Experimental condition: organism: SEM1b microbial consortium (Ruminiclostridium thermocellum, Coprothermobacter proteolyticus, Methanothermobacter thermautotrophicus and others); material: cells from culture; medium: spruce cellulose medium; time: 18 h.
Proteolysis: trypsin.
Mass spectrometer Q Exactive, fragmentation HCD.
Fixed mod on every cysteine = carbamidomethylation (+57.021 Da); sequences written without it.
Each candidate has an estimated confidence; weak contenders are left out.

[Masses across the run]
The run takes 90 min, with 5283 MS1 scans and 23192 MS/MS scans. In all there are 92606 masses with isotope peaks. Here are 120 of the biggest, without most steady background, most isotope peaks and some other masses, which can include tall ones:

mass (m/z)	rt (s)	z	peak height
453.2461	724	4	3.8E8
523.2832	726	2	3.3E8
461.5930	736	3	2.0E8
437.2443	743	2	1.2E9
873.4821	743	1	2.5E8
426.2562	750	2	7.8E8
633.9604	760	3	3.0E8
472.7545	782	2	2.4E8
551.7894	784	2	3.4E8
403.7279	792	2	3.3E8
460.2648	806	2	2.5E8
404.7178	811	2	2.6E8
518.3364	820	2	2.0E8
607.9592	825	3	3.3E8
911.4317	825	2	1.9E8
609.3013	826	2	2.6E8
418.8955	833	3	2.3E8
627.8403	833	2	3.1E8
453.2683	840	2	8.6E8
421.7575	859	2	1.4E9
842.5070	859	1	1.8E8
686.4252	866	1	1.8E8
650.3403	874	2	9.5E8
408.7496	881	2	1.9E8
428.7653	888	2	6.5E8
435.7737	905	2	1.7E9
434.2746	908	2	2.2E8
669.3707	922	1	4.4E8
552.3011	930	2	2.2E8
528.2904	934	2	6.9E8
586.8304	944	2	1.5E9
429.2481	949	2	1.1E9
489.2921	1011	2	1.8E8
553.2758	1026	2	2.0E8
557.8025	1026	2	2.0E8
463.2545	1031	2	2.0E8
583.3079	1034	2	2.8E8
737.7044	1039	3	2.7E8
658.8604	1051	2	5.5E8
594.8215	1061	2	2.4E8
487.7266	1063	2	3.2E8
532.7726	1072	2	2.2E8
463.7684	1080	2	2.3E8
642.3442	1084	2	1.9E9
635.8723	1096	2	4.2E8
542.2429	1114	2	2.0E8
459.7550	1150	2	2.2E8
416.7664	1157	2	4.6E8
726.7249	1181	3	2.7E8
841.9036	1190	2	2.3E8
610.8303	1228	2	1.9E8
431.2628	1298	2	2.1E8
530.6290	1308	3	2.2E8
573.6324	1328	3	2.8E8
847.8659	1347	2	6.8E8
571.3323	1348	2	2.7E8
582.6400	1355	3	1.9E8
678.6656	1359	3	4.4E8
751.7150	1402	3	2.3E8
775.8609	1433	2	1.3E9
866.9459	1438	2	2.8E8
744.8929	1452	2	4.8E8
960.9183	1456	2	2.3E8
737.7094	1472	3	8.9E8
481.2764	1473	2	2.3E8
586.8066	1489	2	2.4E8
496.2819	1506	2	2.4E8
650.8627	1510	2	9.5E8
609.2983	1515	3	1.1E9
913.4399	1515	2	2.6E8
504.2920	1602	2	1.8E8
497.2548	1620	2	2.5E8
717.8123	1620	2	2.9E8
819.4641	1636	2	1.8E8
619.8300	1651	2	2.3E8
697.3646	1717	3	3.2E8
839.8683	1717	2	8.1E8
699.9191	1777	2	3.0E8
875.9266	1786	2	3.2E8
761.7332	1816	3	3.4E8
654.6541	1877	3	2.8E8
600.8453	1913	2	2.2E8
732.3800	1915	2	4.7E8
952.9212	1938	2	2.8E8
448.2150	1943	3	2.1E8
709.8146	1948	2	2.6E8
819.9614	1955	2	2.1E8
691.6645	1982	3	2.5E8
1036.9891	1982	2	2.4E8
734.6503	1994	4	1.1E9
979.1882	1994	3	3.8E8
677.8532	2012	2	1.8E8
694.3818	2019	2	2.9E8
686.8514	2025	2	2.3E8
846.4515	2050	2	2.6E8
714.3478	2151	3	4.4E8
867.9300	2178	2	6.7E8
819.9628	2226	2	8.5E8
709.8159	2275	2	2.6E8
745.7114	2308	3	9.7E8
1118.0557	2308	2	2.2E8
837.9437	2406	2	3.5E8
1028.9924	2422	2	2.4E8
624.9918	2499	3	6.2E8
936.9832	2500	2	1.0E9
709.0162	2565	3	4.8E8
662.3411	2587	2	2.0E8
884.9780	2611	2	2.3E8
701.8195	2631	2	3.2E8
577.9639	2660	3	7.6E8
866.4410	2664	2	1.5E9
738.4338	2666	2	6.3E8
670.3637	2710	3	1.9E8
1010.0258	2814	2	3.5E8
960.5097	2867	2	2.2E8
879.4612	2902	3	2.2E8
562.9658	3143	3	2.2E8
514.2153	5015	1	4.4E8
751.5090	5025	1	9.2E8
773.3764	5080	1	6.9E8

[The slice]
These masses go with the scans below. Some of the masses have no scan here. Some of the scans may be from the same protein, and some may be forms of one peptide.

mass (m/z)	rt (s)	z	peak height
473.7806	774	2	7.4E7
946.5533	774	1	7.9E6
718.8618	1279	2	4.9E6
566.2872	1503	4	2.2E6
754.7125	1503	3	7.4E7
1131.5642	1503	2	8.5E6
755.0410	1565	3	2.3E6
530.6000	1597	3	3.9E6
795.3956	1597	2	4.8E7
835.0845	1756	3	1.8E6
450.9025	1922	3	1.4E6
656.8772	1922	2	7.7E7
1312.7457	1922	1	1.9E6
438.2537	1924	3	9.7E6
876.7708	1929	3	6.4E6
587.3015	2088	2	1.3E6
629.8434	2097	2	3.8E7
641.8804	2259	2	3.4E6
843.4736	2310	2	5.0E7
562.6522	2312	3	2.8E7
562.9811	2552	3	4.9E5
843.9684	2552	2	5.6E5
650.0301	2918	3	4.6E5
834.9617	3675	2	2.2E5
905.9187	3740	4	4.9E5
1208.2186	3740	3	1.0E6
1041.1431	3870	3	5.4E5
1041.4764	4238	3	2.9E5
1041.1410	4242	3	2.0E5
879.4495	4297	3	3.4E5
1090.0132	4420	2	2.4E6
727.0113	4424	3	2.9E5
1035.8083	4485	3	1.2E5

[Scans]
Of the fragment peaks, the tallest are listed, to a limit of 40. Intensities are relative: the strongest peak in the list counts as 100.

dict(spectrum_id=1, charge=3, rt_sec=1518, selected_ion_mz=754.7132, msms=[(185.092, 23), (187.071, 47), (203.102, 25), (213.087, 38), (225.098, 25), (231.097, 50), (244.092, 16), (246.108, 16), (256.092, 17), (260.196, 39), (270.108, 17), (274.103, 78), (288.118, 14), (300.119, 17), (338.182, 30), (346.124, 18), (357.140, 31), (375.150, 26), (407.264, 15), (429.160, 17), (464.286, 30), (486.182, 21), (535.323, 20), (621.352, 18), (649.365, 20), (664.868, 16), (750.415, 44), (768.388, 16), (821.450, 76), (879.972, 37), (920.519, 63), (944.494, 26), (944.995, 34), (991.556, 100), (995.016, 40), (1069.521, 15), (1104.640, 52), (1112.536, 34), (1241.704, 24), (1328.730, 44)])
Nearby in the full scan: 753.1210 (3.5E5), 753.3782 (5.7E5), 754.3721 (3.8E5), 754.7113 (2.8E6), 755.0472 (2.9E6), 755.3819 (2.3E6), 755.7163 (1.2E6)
Rank 1: SGETEDTTISHLAVATNAGFIK
Confidence: almost certain
Alternative assignments: none in contention
Protein: Enolase (eno, B5Y9E0, Coprothermobacter proteolyticus)
Assigned peaks: 185.092 internal TT-H2O | 187.071 internal GE | 203.102 internal TT | 213.087 internal ET-H2O | 225.098 internal SH | 231.097 internal ET | 246.108 a3+ | 256.092 b3-H2O+ | 260.196 y2+ | 270.108 internal GET-H2O | 274.103 b3+ | 288.118 internal GET | 338.182 internal ISH | 346.124 internal TED | 357.140 b4-H2O+ | 375.150 b4+ | 407.264 y3+ | 464.286 y4+ | 486.182 b5-H2O+ | 535.323 y5+ | 621.352 y12++ | 649.365 y6+ | 664.868 y13++ | 750.415 y7+ | 821.450 y8+ | 879.972 y17++ | 920.519 y9+ | 944.494 y18++ | 944.995 y18++ isotope | 991.556 y10+ | 995.016 y19++ | 1104.640 y11+ | 1241.704 y12+ | 1328.730 y13+

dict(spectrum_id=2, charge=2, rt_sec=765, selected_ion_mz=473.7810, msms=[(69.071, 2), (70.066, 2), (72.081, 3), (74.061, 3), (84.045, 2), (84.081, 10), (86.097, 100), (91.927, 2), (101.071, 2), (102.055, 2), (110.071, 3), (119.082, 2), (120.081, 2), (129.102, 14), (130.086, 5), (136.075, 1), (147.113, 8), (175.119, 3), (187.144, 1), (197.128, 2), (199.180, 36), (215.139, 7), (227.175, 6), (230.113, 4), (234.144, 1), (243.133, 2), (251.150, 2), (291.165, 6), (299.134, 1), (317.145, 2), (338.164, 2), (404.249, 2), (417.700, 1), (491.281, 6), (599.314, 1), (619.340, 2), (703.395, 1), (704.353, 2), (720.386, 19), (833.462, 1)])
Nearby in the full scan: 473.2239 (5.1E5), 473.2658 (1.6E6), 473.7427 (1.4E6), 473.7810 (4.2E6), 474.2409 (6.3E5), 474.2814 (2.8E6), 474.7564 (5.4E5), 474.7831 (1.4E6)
Rank 1: LITQSLGSK
Confidence: almost certain
Alternative assignments: none in contention
Protein: Enolase (eno, B5Y9E0, Coprothermobacter proteolyticus)
Assigned peaks: 74.061 imm. T | 84.045 imm. Q-NH3 | 84.081 imm. K-NH3 | 86.097 imm. L/I | 101.071 imm. Q | 129.102 y1-H2O+ | 130.086 y1-NH3+ | 147.113 y1+ | 187.144 internal IT-CO | 197.128 internal IT-H2O | 199.180 a2+ | 215.139 internal IT | 227.175 b2+ | 230.113 internal TQ | 234.144 y2+ | 291.165 y3+ | 299.134 internal TQS-H2O | 317.145 internal TQS | 404.249 y4+ | 491.281 y5+ | 619.340 y6+ | 720.386 y7+

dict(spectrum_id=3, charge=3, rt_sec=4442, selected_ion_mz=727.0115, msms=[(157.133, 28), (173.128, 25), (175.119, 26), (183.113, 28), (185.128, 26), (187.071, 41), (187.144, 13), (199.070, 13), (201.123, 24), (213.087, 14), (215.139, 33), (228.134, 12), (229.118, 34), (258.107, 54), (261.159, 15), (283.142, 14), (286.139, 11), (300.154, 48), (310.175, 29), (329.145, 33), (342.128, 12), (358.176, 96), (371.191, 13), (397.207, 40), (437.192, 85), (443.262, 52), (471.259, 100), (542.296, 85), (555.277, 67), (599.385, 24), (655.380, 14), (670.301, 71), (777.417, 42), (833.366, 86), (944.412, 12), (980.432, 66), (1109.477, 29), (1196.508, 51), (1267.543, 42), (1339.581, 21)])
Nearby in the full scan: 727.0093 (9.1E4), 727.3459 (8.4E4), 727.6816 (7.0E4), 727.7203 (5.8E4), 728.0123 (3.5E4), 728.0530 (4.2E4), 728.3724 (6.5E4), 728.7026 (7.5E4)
Rank 1: (pyro)-QVFLALDAAASEFYDGTSYK
Confidence: almost certain
Alternative assignments: none in contention
Protein: Enolase (eno, B5Y9E0, Coprothermobacter proteolyticus)
Assigned peaks: 157.133 internal LA-CO | 183.113 a2+ | 185.128 internal LA | 187.071 internal DA | 201.123 internal LD-CO | 229.118 internal LD | 258.107 internal DAA | 261.159 internal FL | 300.154 internal ALD | 310.175 y2+ | 329.145 internal DAAA | 358.176 b3+ | 371.191 internal ALDA | 397.207 y3+ | 443.262 a4+ | 471.259 b4+ | 542.296 b5+ | 555.277 y5+ | 655.380 b6+ | 670.301 y6+ | 833.366 y7+ | 980.432 y8+ | 1109.477 y9+ | 1196.508 y10+ | 1267.543 y11+

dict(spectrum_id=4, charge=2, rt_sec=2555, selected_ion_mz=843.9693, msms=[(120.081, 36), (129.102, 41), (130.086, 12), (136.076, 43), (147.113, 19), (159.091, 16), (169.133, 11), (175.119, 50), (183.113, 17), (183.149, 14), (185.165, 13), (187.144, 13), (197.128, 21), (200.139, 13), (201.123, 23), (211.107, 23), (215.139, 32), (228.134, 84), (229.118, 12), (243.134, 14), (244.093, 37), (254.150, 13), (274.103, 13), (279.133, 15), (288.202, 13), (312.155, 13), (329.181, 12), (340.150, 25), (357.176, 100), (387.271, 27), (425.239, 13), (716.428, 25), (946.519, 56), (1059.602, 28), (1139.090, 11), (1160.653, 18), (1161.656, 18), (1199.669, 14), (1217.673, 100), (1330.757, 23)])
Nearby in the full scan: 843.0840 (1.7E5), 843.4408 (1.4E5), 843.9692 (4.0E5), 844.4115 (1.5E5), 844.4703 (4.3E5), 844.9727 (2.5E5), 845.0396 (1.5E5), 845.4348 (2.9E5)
Rank 1: LNQ(deam)IGTLTETLDVIR
Confidence: highly likely
Alternative assignments: LN(deam)QIGTLTETLDVIR [less likely]
The peaks do not settle the modification site.
Protein: Enolase (eno, B5Y9E0, Coprothermobacter proteolyticus)
Assigned peaks (best match): 175.119 y1+ | 187.144 internal TL-CO | 197.128 internal TL-H2O | 200.139 a2+ | 201.123 internal LD-CO | 211.107 b2-NH3+ | 215.139 internal TL | 228.134 b2+ | 229.118 internal LD | 243.134 internal Q(deam)I | 244.093 internal NQ(deam) | 288.202 y2+ | 329.181 a3+ | 340.150 b3-NH3+ | 357.176 b3+ | 387.271 y3+ | 716.428 y6+ | 946.519 y8+ | 1059.602 y9+ | 1160.653 y10+ | 1161.656 y10+ isotope | 1199.669 y11-H2O+ | 1217.673 y11+ | 1330.757 y12+

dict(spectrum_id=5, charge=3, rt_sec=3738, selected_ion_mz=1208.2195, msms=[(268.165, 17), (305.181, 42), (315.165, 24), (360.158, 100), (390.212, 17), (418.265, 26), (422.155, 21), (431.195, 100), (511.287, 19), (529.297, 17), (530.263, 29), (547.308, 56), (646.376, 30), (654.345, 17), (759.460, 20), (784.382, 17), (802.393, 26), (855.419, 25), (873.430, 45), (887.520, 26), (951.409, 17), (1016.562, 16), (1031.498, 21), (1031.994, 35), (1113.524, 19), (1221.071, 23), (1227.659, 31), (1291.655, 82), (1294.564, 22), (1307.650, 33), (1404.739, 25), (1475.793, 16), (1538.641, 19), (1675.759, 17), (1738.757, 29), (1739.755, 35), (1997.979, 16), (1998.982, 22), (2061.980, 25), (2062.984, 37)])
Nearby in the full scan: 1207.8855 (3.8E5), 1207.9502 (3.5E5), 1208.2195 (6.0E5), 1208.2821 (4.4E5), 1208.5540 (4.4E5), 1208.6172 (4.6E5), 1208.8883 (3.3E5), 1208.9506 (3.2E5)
Rank 1: DMLAVYEEMVSQYPIISIEDGM(ox)AEQDKEGWK at M+2
Confidence: about even
Alternative assignments: DMLAVYEEMVSQ(deam)YPIISIEDGM(ox)AEQDKEGWK at M+1 [about even]
The extra dalton could be deamidation or an isotope peak.
Protein: Enolase (eno, B5Y9E0, Coprothermobacter proteolyticus)
Assigned peaks (best match): 315.165 internal VSQ | 360.158 b3+ | 390.212 y3+ | 422.155 internal YEE | 431.195 b4+ | 530.263 b5+ | 951.409 b8+ | 1031.498 y18++ | 1031.994 y18++ isotope | 1294.564 y11+ | 1538.641 y13+ | 1738.757 y15+ | 1739.755 y15+ isotope | 1997.979 y18-CH4SO+ | 1998.982 y18-CH4SO+ isotope | 2061.980 y18+ | 2062.984 y18+ isotope

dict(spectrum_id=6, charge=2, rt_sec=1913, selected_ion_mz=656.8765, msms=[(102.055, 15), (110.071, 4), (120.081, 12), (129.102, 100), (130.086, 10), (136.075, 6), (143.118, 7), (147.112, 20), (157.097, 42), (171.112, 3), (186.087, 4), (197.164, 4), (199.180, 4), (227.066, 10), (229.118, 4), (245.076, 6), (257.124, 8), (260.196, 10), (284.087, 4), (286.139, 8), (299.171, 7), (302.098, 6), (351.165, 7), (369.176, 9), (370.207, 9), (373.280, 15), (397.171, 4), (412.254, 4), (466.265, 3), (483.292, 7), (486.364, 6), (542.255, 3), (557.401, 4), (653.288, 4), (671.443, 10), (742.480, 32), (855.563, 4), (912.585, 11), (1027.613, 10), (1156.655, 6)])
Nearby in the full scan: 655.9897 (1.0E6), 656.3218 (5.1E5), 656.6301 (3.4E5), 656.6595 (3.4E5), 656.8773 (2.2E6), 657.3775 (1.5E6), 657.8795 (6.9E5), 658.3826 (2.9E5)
Rank 1: GVEDGIANAILIK
Confidence: almost certain
Alternative assignments: none in contention
Protein: Enolase (eno, B5Y9E0, Coprothermobacter proteolyticus)
Assigned peaks: 102.055 imm. E | 129.102 a2+ | 130.086 y1-NH3+ | 143.118 internal GI-CO | 147.112 y1+ | 157.097 b2+ | 171.112 internal GI | 186.087 internal AN | 227.066 internal ED-H2O | 229.118 internal VE | 245.076 internal ED | 257.124 internal ANA | 260.196 y2+ | 284.087 internal EDG-H2O | 286.139 b3+ | 299.171 internal IAN | 302.098 internal EDG | 370.207 internal IANA | 373.280 y3+ | 412.254 internal NAIL | 486.364 y4+ | 557.401 y5+ | 671.443 y6+ | 742.480 y7+ | 855.563 y8+ | 912.585 y9+ | 1027.613 y10+ | 1156.655 y11+

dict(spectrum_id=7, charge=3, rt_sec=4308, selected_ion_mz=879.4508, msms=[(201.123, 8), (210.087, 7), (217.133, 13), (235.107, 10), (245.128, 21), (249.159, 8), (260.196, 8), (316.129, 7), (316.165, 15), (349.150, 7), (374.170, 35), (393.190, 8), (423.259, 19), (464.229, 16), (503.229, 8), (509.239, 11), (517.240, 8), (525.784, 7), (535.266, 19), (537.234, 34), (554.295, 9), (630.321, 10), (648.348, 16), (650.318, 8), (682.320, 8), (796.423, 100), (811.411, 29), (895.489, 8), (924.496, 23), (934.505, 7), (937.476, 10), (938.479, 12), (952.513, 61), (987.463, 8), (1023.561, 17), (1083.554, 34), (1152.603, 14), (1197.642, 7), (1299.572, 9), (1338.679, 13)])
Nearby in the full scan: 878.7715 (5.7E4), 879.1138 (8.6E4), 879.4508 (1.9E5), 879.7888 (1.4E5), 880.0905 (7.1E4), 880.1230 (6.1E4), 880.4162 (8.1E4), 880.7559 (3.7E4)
Rank 1: not identified

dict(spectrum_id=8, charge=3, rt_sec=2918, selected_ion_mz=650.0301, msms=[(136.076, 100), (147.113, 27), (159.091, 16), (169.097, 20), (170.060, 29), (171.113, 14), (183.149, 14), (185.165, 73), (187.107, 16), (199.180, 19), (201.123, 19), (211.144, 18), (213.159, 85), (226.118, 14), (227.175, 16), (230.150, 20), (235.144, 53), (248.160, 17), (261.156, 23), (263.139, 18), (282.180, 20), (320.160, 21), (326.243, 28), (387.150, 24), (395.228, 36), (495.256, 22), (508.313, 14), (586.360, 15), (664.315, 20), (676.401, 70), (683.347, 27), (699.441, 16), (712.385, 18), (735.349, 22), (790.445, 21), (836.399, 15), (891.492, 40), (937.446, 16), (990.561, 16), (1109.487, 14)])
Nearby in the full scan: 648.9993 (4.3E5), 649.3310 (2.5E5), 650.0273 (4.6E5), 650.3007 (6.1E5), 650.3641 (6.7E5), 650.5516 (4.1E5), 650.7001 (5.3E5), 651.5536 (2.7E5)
Rank 1: VLLVGDDVFVTNPAIFTK
Confidence: almost certain
Alternative assignments: none in contention
Protein: Enolase (eno, B5Y9E0, Coprothermobacter proteolyticus)
Assigned peaks: 147.113 y1+ | 169.097 internal PA | 185.165 a2+ | 199.180 internal LL-CO | 201.123 internal VT | 213.159 b2+ | 227.175 internal LL | 230.150 y2-H2O+ | 248.160 y2+ | 282.180 internal PAI | 326.243 b3+ | 387.150 internal VGDD | 395.228 y3+ | 508.313 y4+ | 676.401 y6+ | 712.385 b7+ | 790.445 y7+ | 891.492 y8+ | 990.561 y9+

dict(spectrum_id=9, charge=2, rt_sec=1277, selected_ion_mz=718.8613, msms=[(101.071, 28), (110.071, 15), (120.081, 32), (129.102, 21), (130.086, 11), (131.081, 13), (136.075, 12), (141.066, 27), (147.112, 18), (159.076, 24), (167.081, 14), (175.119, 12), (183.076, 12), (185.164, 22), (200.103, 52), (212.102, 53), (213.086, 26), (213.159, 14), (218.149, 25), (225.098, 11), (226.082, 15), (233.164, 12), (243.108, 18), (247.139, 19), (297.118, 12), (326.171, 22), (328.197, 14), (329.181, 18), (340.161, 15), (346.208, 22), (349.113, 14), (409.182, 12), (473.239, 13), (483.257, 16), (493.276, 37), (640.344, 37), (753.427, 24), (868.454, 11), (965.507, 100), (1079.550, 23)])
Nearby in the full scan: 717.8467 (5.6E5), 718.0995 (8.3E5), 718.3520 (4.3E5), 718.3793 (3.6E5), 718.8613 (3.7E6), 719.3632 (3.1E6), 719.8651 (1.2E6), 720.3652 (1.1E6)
Rank 1: GTAQNPDIFFQAK
Confidence: almost certain
Alternative assignments: none in contention
Protein: Pyruvate:ferredoxin oxidoreductase (ydbK, F4LQW3, Tepidanaerobacter acetatoxydans)
Assigned peaks: 101.071 imm. Q | 120.081 imm. F | 129.102 y1-H2O+ | 130.086 y1-NH3+ | 131.081 a2+ | 141.066 b2-H2O+ | 147.112 y1+ | 159.076 b2+ | 200.103 internal AQ | 212.102 b3-H2O+ | 213.086 internal PD | 218.149 y2+ | 243.108 internal QN | 326.171 internal PDI | 328.197 y3-H2O+ | 329.181 y3-NH3+ | 340.161 b4-H2O+ | 346.208 y3+ | 473.239 internal PDIF | 483.257 y8++ | 493.276 y4+ | 640.344 y5+ | 753.427 y6+ | 868.454 y7+ | 965.507 y8+ | 1079.550 y9+

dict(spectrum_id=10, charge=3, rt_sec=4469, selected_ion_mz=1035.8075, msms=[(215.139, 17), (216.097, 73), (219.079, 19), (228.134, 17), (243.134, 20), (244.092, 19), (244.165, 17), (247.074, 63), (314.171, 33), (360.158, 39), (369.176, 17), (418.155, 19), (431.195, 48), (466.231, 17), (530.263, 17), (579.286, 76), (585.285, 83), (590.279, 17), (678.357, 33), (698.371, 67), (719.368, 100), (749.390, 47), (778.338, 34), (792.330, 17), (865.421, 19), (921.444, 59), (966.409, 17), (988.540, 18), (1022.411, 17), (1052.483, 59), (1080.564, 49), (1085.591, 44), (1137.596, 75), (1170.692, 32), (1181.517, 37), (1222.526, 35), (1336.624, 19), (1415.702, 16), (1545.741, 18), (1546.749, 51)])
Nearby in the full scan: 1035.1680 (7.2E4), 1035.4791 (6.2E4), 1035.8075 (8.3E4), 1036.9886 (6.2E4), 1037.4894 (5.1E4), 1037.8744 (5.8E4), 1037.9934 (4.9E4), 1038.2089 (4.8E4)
Rank 1: DMLAVYEEMVSQYPIISIEDGMAEQDK at M+1
Confidence: more likely than not
Alternative assignments: DMLAVYEEMVSQ(deam)YPIISIEDGMAEQDK [less likely]
The extra dalton could be deamidation or an isotope peak.
Protein: Enolase (eno, B5Y9E0, Coprothermobacter proteolyticus)
Assigned peaks (best match): 219.079 a2+ | 247.074 b2+ | 360.158 b3+ | 431.195 b4+ | 530.263 b5+ | 590.279 y5+ | 778.338 y7+ | 1022.411 y9+ | 1181.517 b10+ | 1222.526 y11+ | 1545.741 y14+ | 1546.749 y14+ isotope

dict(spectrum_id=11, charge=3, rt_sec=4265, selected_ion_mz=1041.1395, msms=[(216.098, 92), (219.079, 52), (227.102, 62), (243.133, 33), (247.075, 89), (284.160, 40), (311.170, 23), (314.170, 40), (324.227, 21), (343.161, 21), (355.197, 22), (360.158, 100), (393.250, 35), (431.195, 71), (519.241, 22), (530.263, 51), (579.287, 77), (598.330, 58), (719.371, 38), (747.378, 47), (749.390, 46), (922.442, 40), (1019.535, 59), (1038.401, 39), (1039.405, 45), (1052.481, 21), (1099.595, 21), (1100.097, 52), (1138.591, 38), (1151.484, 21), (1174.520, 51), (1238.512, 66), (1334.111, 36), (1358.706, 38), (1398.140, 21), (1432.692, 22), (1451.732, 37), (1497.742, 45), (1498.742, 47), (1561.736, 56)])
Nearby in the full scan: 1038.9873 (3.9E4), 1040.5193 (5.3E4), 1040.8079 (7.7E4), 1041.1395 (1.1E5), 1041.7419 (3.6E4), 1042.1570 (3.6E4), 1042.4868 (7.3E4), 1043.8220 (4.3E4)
Rank 1: DMLAVYEEMVSQYPIISIEDGM(ox)AEQDK at M+1
Confidence: highly likely
Alternative assignments: DMLAVYEEMVSQ(deam)YPIISIEDGM(ox)AEQDK [less likely]
The extra dalton could be deamidation or an isotope peak.
Protein: Enolase (eno, B5Y9E0, Coprothermobacter proteolyticus)
Assigned peaks (best match): 219.079 a2+ | 247.075 b2+ | 324.227 internal PII | 360.158 b3+ | 431.195 b4+ | 519.241 y4+ | 530.263 b5+ | 1038.401 y9+ | 1039.405 y9+ isotope | 1151.484 y10+ | 1174.520 y11-CH4SO+ | 1238.512 y11+ | 1497.742 y14-CH4SO+ | 1498.742 y14-CH4SO+ isotope | 1561.736 y14+

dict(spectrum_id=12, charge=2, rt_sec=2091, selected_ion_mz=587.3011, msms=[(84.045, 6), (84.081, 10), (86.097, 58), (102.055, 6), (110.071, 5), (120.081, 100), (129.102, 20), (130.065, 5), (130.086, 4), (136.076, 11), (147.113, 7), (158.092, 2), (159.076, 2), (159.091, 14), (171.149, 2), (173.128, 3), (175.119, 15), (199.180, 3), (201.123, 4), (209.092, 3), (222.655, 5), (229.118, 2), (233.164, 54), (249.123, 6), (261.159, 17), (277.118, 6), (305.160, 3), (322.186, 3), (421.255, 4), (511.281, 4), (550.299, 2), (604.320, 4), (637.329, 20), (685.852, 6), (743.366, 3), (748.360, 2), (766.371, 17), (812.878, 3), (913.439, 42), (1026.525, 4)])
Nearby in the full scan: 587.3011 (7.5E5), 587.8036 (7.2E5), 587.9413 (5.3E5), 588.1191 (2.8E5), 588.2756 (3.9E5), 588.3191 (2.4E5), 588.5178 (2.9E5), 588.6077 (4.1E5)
Rank 1: FLFESEVFR
Confidence: almost certain
Alternative assignments: none in contention
Protein: Oligoendopeptidase F (COPRO5265_0395, B5Y7L4, Coprothermobacter proteolyticus)
Assigned peaks: 84.045 imm. E-H2O | 86.097 imm. L/I | 102.055 imm. E | 120.081 imm. F | 158.092 y1-NH3+ | 175.119 y1+ | 201.123 internal EV-CO | 229.118 internal EV | 233.164 a2+ | 249.123 internal FE-CO | 261.159 b2+ | 277.118 internal FE | 305.160 y2-NH3+ | 322.186 y2+ | 421.255 y3+ | 550.299 y4+ | 637.329 y5+ | 748.360 y6-H2O+ | 766.371 y6+ | 913.439 y7+ | 1026.525 y8+

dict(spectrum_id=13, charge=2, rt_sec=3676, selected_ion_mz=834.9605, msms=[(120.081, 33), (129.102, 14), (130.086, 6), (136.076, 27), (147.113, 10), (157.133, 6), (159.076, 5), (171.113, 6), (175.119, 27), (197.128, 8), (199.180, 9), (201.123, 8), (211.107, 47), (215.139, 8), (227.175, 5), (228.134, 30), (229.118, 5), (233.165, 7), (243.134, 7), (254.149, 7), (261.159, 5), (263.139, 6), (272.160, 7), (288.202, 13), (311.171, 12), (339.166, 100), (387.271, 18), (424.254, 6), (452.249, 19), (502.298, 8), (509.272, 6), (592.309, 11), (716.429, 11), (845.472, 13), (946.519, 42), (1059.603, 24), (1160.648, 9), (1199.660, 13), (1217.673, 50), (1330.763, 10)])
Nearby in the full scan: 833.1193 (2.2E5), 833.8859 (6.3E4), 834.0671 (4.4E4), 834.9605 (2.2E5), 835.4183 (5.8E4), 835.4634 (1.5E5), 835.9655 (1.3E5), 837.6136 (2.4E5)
Rank 1: LNQ(-nh3)IGTLTETLDVIR
Confidence: about even
Alternative assignments: LN(-nh3)QIGTLTETLDVIR [less likely]
The peaks do not settle the modification site.
Protein: Enolase (eno, B5Y9E0, Coprothermobacter proteolyticus), if the peptide is right
Assigned peaks (best match): 159.076 internal GT | 171.113 internal IG | 175.119 y1+ | 197.128 internal TL-H2O | 201.123 internal LD-CO | 211.107 b2-NH3+ | 215.139 internal TL | 228.134 b2+ | 229.118 internal LD | 254.149 internal IGT-H2O | 272.160 internal IGT | 288.202 y2+ | 311.171 a3+ | 339.166 b3+ | 387.271 y3+ | 424.254 a4+ | 452.249 b4+ | 502.298 y4+ | 509.272 b5+ | 592.309 b6-H2O+ | 716.429 y6+ | 845.472 y7+ | 946.519 y8+ | 1059.603 y9+ | 1160.648 y10+ | 1199.660 y11-H2O+ | 1217.673 y11+ | 1330.763 y12+

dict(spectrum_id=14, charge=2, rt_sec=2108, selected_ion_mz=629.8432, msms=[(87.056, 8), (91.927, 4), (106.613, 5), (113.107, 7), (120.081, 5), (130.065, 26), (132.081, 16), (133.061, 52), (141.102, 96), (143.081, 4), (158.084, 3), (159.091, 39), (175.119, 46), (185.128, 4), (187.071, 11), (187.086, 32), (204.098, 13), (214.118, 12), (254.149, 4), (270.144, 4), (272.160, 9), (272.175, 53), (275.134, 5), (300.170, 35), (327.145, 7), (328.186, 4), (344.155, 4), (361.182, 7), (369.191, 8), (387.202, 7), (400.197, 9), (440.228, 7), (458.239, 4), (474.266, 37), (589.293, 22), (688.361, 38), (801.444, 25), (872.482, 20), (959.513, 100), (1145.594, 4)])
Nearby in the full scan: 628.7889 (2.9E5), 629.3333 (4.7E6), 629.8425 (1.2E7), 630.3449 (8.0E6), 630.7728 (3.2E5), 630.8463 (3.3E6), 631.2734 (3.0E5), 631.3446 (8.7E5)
Rank 1: WILEDKLDAR
Confidence: less likely
Alternative assignments: none in contention
Protein: 7-carboxy-7-deazaguanine synthase (queE, A3DK23, Acetivibrio thermocellus), if the peptide is right
Assigned peaks: 159.091 imm. W | 175.119 y1+ | 187.071 internal DA | 272.175 a2+ | 300.170 b2+ | 344.155 y3-NH3+ | 361.182 y3+ | 474.266 y4+ | 959.513 y8+

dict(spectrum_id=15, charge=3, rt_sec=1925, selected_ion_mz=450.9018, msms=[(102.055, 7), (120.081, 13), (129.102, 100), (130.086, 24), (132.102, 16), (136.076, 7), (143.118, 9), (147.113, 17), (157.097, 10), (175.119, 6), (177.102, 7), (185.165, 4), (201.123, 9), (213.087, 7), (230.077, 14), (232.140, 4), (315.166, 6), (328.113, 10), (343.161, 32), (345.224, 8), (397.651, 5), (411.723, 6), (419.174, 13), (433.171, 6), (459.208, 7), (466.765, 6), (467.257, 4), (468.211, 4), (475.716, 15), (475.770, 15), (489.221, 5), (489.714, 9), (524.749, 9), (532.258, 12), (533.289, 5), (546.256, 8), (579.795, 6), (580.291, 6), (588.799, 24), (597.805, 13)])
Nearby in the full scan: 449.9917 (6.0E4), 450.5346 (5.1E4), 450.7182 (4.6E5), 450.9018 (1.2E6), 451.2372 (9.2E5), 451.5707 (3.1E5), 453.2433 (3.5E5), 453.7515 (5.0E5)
Rank 1: GVEDGIANAILIK + a calcium ion in place of two protons (+37.947 Da) (site open)
Confidence: about even
Alternative assignments: none in contention
Protein: Enolase (eno, B5Y9E0, Coprothermobacter proteolyticus), if the peptide is right
Assigned peaks: 102.055 imm. E | 129.102 a2+ | 130.086 y1-NH3+ | 147.113 y1+ | 157.097 b2+ | 533.289 y10++ | 588.799 y11-H2O++ | 597.805 y11++

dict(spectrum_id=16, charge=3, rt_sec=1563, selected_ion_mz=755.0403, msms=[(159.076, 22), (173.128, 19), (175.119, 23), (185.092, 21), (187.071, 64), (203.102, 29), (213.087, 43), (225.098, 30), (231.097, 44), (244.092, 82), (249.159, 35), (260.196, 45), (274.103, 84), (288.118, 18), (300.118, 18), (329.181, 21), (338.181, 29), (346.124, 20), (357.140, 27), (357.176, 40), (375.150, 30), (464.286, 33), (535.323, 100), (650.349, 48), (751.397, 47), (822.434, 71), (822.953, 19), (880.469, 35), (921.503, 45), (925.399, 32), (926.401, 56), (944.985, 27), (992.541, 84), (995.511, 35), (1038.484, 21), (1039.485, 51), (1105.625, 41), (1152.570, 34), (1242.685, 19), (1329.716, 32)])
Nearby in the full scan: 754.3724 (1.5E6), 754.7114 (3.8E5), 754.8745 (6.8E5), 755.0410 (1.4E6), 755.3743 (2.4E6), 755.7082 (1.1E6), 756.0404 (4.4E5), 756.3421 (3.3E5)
Against scan 1, this peptide measures about 0.98 Da heavier. The peaks in common include scan 1's b3+, b4+, y2+, y4+ and y5+. Shifted by that mass: that scan's y6+ to 650.349, y7+ to 751.397, y8+ to 822.434, y9+ to 921.503, y10+ to 992.541.
Rank 1: SGETEDTTISHLAVATN(deam)AGFIK
Confidence: almost certain
Alternative assignments: none in contention
Protein: Enolase (eno, B5Y9E0, Coprothermobacter proteolyticus)
Assigned peaks: 159.076 internal GE-CO | 185.092 internal TT-H2O | 187.071 internal GE | 203.102 internal TT | 213.087 internal ET-H2O | 225.098 internal SH | 231.097 internal ET | 244.092 internal N(deam)AG | 260.196 y2+ | 274.103 b3+ | 288.118 internal GET | 338.181 internal ISH | 346.124 internal TED | 357.140 b4-H2O+ | 375.150 b4+ | 464.286 y4+ | 535.323 y5+ | 650.349 y6+ | 751.397 y7+ | 822.434 y8+ | 822.953 y16++ | 880.469 y17++ | 921.503 y9+ | 944.985 y18++ | 992.541 y10+ | 995.511 y19++ | 1105.625 y11+ | 1242.685 y12+ | 1329.716 y13+

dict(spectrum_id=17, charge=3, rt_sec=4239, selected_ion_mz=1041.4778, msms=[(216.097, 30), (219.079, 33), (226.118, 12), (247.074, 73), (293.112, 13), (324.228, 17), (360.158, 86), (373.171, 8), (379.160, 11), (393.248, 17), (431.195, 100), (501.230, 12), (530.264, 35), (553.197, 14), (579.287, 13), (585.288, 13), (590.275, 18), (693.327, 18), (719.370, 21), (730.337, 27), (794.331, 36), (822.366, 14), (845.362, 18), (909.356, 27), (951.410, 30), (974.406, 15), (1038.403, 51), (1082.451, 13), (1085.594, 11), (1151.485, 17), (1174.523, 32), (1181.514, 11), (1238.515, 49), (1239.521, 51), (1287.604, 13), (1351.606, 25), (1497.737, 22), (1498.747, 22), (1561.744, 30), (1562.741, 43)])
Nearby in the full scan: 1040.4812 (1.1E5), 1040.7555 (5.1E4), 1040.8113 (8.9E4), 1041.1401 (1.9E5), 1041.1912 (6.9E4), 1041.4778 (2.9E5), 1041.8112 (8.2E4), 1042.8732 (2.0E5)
Rank 1: DMLAVYEEMVSQYPIISIEDGM(ox)AEQDK at M+2
Confidence: almost certain
Alternative assignments: none in contention
Protein: Enolase (eno, B5Y9E0, Coprothermobacter proteolyticus)
Assigned peaks: 216.097 internal SQ | 219.079 a2+ | 247.074 b2+ | 293.112 internal YE | 324.228 internal PII | 360.158 b3+ | 373.171 y3-NH3+ | 379.160 internal SQY | 431.195 b4+ | 501.230 y4-H2O+ | 530.264 b5+ | 553.197 internal YEEM | 590.275 y5+ | 693.327 b6+ | 730.337 y7-CH4SO+ | 794.331 y7+ | 822.366 b7+ | 845.362 y8-CH4SO+ | 909.356 y8+ | 951.410 b8+ | 974.406 y9-CH4SO+ | 1038.403 y9+ | 1082.451 b9+ | 1151.485 y10+ | 1174.523 y11-CH4SO+ | 1181.514 b10+ | 1238.515 y11+ | 1239.521 y11+ isotope | 1287.604 y12-CH4SO+ | 1351.606 y12+ | 1497.737 y14-CH4SO+ | 1498.747 y14-CH4SO+ isotope | 1561.744 y14+ | 1562.741 y14+ isotope

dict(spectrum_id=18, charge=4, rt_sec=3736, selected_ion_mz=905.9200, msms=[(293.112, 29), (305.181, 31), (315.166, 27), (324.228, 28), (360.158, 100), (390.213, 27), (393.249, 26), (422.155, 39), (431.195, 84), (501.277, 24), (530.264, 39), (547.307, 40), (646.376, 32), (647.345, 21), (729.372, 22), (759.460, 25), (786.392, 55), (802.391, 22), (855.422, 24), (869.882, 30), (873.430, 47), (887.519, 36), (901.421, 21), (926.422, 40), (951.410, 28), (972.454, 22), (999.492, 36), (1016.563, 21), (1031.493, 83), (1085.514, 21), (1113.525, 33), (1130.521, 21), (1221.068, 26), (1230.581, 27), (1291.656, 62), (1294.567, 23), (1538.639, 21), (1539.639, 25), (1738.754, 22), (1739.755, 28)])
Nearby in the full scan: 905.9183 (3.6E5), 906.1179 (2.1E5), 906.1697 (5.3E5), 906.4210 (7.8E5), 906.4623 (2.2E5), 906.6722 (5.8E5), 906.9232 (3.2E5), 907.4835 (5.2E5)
Rank 1: DMLAVYEEMVSQYPIISIEDGM(ox)AEQDKEGWK
Confidence: highly likely
Alternative assignments: none in contention
Protein: Enolase (eno, B5Y9E0, Coprothermobacter proteolyticus)
Assigned peaks: 315.166 internal VSQ | 324.228 internal PII | 360.158 b3+ | 390.213 y3+ | 422.155 internal YEE | 431.195 b4+ | 530.264 b5+ | 647.345 y5+ | 869.882 y15++ | 901.421 parent-H2O++++ | 926.422 y16++ | 951.410 b8+ | 999.492 y18-CH4SO++ | 1031.493 y18++ | 1294.567 y11+ | 1538.639 y13+ | 1539.639 y13+ isotope | 1738.754 y15+ | 1739.755 y15+ isotope

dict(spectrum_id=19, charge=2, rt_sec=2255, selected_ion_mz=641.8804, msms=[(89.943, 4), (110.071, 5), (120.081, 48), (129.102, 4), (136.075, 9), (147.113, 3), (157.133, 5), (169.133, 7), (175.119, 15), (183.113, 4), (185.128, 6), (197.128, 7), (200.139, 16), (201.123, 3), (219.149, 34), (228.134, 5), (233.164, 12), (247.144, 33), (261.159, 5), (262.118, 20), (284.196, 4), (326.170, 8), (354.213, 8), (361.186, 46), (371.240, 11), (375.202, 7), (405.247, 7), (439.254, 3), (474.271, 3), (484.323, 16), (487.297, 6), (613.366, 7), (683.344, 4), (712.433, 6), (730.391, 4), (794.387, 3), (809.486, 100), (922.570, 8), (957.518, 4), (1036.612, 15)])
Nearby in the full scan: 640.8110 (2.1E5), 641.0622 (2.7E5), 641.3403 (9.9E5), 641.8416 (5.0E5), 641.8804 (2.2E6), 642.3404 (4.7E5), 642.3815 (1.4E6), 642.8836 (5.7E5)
Rank 1: no confident match

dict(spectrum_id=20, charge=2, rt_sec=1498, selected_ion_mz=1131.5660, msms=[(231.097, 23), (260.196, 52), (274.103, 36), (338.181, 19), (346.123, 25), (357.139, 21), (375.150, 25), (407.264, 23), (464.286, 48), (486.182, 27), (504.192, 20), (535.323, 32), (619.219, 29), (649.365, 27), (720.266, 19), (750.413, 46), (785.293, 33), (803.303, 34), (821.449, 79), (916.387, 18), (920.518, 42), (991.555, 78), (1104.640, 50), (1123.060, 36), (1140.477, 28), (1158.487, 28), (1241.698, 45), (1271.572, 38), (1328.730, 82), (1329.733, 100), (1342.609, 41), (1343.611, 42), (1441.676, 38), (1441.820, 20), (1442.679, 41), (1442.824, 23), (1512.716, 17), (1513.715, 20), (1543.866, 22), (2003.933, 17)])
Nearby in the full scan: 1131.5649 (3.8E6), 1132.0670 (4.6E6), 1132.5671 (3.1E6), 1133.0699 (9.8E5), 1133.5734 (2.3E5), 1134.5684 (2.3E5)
The same neutral mass as scan 1, at another charge and at about the same time. Recurring here: scan 1's y6+, y7+, y8+, y9+, y10+, y11+, y12+ and y13+.
Rank 1: SGETEDTTISHLAVATNAGFIK
Confidence: almost certain
Alternative assignments: none in contention
Protein: Enolase (eno, B5Y9E0, Coprothermobacter proteolyticus)
Assigned peaks: 231.097 internal ET | 260.196 y2+ | 274.103 b3+ | 338.181 internal ISH | 346.123 internal TED | 357.139 b4-H2O+ | 375.150 b4+ | 407.264 y3+ | 464.286 y4+ | 486.182 b5-H2O+ | 504.192 b5+ | 535.323 y5+ | 619.219 b6+ | 649.365 y6+ | 720.266 b7+ | 750.413 y7+ | 803.303 b8-H2O+ | 821.449 y8+ | 916.387 b9-H2O+ | 920.518 y9+ | 991.555 y10+ | 1104.640 y11+ | 1123.060 parent-NH3++ | 1140.477 b11-H2O+ | 1158.487 b11+ | 1241.698 y12+ | 1271.572 b12+ | 1328.730 y13+ | 1329.733 y13+ isotope | 1342.609 b13+ | 1343.611 b13+ isotope | 1441.676 b14+ | 1441.820 y14+ | 1442.679 b14+ isotope | 1442.824 y14+ isotope | 1512.716 b15+ | 1513.715 b15+ isotope

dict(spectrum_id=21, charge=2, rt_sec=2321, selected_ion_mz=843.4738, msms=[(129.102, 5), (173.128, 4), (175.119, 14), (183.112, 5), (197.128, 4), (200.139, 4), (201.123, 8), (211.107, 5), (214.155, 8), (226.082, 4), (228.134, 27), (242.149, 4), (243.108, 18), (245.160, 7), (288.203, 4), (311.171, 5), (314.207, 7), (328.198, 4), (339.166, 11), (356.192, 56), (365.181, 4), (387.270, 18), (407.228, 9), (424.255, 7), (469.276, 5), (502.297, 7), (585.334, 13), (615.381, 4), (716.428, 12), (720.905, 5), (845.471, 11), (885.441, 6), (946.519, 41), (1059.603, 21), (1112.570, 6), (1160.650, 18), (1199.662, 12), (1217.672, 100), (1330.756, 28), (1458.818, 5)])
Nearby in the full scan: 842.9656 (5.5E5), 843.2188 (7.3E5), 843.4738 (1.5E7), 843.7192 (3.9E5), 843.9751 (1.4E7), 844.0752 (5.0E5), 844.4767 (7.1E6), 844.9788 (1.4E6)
Compared with scan 4, the neutral mass is about 0.99 Da lighter. The peaks in common include that scan's y2+, y3+, y6+, y8+, y9+, y10+, y11+ and y12+. Shifted by that mass: scan 4's b3+ to 356.192.
Rank 1: LNQIGTLTETLDVIR
Confidence: almost certain
Alternative assignments: none in contention
Protein: Enolase (eno, B5Y9E0, Coprothermobacter proteolyticus)
Assigned peaks: 175.119 y1+ | 200.139 a2+ | 211.107 b2-NH3+ | 214.155 internal QI-CO | 228.134 b2+ | 242.149 internal QI | 243.108 internal NQ | 288.203 y2+ | 328.198 a3+ | 339.166 b3-NH3+ | 356.192 b3+ | 387.270 y3+ | 469.276 b4+ | 502.297 y4+ | 615.381 y5+ | 716.428 y6+ | 720.905 y13-H2O++ | 845.471 y7+ | 946.519 y8+ | 1059.603 y9+ | 1160.650 y10+ | 1199.662 y11-H2O+ | 1217.672 y11+ | 1330.756 y12+ | 1458.818 y13+
Further peaks fit a co-eluting peptide: TVLFINLANDPAIER [z=2] - 201.123 b2+ | 314.207 b3+ | 585.334 y5+ | 885.441 y8+ | 1112.570 y10+

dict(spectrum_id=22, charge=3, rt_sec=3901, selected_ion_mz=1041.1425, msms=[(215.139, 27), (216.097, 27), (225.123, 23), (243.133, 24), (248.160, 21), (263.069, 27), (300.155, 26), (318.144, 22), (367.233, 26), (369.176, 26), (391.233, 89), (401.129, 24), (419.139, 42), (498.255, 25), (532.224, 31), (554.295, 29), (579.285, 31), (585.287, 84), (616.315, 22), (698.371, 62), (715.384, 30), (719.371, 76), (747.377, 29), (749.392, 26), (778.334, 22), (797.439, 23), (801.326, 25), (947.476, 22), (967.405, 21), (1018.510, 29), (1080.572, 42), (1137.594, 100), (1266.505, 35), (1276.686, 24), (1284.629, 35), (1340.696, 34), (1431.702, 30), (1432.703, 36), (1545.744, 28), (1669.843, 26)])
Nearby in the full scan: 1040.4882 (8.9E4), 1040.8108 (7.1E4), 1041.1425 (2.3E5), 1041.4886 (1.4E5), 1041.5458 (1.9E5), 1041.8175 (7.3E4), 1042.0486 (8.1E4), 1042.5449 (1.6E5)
Rank 1: unidentified

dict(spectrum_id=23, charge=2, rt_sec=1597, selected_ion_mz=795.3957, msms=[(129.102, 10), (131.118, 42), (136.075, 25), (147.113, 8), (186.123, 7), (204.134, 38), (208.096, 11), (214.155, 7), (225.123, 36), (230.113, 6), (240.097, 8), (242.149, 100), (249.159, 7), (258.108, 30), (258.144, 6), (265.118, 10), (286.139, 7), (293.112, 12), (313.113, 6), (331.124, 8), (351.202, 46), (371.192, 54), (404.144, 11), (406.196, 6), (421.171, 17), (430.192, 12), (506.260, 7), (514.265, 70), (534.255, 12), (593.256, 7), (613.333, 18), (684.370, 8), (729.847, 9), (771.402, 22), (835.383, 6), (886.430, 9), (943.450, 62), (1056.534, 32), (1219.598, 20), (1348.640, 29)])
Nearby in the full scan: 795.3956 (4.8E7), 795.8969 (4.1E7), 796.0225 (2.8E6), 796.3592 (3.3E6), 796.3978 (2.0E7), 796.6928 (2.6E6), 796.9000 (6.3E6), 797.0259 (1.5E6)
Rank 1: IQEYLGDSAVYFGK
Confidence: almost certain
Alternative assignments: none in contention
Protein: Enolase (eno, B5Y9E0, Coprothermobacter proteolyticus)
Assigned peaks: 129.102 y1-H2O+ | 136.075 imm. Y | 147.113 y1+ | 186.123 y2-H2O+ | 204.134 y2+ | 214.155 a2+ | 225.123 b2-NH3+ | 230.113 internal QE-CO | 240.097 internal QE-H2O | 242.149 b2+ | 258.108 internal QE | 258.144 internal SAV | 265.118 internal EY-CO | 286.139 internal LGD | 293.112 internal EY | 331.124 internal GDSA | 351.202 y3+ | 371.192 b3+ | 406.196 internal EYL | 421.171 internal QEY | 506.260 a4+ | 514.265 y4+ | 534.255 b4+ | 613.333 y5+ | 684.370 y6+ | 729.847 y13-H2O++ | 771.402 y7+ | 886.430 y8+ | 943.450 y9+ | 1056.534 y10+ | 1219.598 y11+ | 1348.640 y12+

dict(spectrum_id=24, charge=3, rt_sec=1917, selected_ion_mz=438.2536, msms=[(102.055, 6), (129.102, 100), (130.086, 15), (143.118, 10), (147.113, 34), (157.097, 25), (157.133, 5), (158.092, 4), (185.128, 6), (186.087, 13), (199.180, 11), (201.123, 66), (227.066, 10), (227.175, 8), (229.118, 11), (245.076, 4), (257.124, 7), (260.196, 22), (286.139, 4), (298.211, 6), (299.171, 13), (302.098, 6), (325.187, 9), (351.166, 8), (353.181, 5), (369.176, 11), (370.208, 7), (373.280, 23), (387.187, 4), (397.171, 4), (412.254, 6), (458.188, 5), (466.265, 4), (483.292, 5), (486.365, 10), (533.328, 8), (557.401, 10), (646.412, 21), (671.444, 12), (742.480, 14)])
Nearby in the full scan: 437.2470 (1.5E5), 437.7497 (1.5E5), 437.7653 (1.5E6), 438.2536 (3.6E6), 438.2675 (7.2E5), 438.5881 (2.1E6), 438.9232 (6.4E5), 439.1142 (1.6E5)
Same neutral mass as scan 6, at another charge and at about the same time. Shared peaks include scan 6's b3+, y1+, y2+, y3+, y4+, y5+, y6+ and y7+.
Rank 1: GVEDGIANAILIK
Confidence: almost certain
Alternative assignments: none in contention
Protein: Enolase (eno, B5Y9E0, Coprothermobacter proteolyticus)
Assigned peaks: 102.055 imm. E | 129.102 a2+ | 130.086 y1-NH3+ | 147.113 y1+ | 157.097 b2+ | 157.133 internal IA-CO | 158.092 internal AN-CO | 185.128 internal IA | 186.087 internal AN | 199.180 internal IL-CO | 201.123 internal VE-CO | 227.066 internal ED-H2O | 227.175 internal IL | 229.118 internal VE | 245.076 internal ED | 257.124 internal ANA | 260.196 y2+ | 286.139 b3+ | 298.211 internal AIL | 299.171 internal IAN | 302.098 internal EDG | 370.208 internal IANA | 373.280 y3+ | 412.254 internal NAIL | 458.188 b5+ | 486.365 y4+ | 557.401 y5+ | 671.444 y6+ | 742.480 y7+

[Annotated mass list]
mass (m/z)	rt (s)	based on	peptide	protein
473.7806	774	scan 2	LITQSLGSK	eno
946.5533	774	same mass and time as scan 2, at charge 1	LITQSLGSK	eno
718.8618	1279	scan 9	GTAQNPDIFFQAK	ydbK
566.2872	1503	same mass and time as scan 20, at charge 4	SGETEDTTISHLAVATNAGFIK	eno
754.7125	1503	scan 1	SGETEDTTISHLAVATNAGFIK	eno
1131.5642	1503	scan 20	SGETEDTTISHLAVATNAGFIK	eno
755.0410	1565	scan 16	SGETEDTTISHLAVATN(deam)AGFIK	eno
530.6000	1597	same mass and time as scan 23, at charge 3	IQEYLGDSAVYFGK	eno
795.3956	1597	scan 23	IQEYLGDSAVYFGK	eno
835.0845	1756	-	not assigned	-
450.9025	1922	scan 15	GVEDGIANAILIK + a calcium ion in place of two protons (+37.947 Da) (site open) (only a guess)	eno, if the peptide is right
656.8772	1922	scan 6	GVEDGIANAILIK	eno
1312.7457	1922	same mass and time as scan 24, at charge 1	GVEDGIANAILIK	eno
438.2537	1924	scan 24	GVEDGIANAILIK	eno
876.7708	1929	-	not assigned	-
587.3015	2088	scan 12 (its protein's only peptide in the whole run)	FLFESEVFR	Oligoendopeptidase F (B5Y7L4) (rests on one peptide)
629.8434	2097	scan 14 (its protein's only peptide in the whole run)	WILEDKLDAR (only a guess)	queE, if the peptide is right (rests on one peptide)
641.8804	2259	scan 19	not assigned	-
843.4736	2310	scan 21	LNQIGTLTETLDVIR	eno
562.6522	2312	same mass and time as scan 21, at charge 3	LNQIGTLTETLDVIR	eno
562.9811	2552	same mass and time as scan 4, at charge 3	LNQ(deam)IGTLTETLDVIR (site uncertain)	eno
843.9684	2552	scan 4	LNQ(deam)IGTLTETLDVIR (site uncertain)	eno
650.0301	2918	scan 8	VLLVGDDVFVTNPAIFTK	eno
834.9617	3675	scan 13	LNQ(-nh3)IGTLTETLDVIR (only a guess)	eno, if the peptide is right
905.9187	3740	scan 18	DMLAVYEEMVSQYPIISIEDGM(ox)AEQDKEGWK	eno
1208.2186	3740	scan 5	DMLAVYEEMVSQYPIISIEDGM(ox)AEQDKEGWK at M+2 (uncertain)	eno
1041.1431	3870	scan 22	not assigned	-
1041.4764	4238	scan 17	DMLAVYEEMVSQYPIISIEDGM(ox)AEQDK at M+2	eno
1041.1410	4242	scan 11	DMLAVYEEMVSQYPIISIEDGM(ox)AEQDK at M+1	eno
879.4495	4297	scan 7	not assigned	-
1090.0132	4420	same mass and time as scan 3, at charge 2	(pyro)-QVFLALDAAASEFYDGTSYK	eno
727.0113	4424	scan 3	(pyro)-QVFLALDAAASEFYDGTSYK	eno
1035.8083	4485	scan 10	DMLAVYEEMVSQYPIISIEDGMAEQDK at M+1 (uncertain)	eno

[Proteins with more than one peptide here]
- Scans 1, 2, 3, 4, 5, 6, 8, 10, 11, 16, 17, 18, 20, 21, 23 and 24: 9 peptides of Enolase (eno, B5Y9E0, Coprothermobacter proteolyticus). These scans cover residues 240-259, 269-354, 369-390 and 409-422 of its 432 residues. Scans 13 and 15 may belong here too.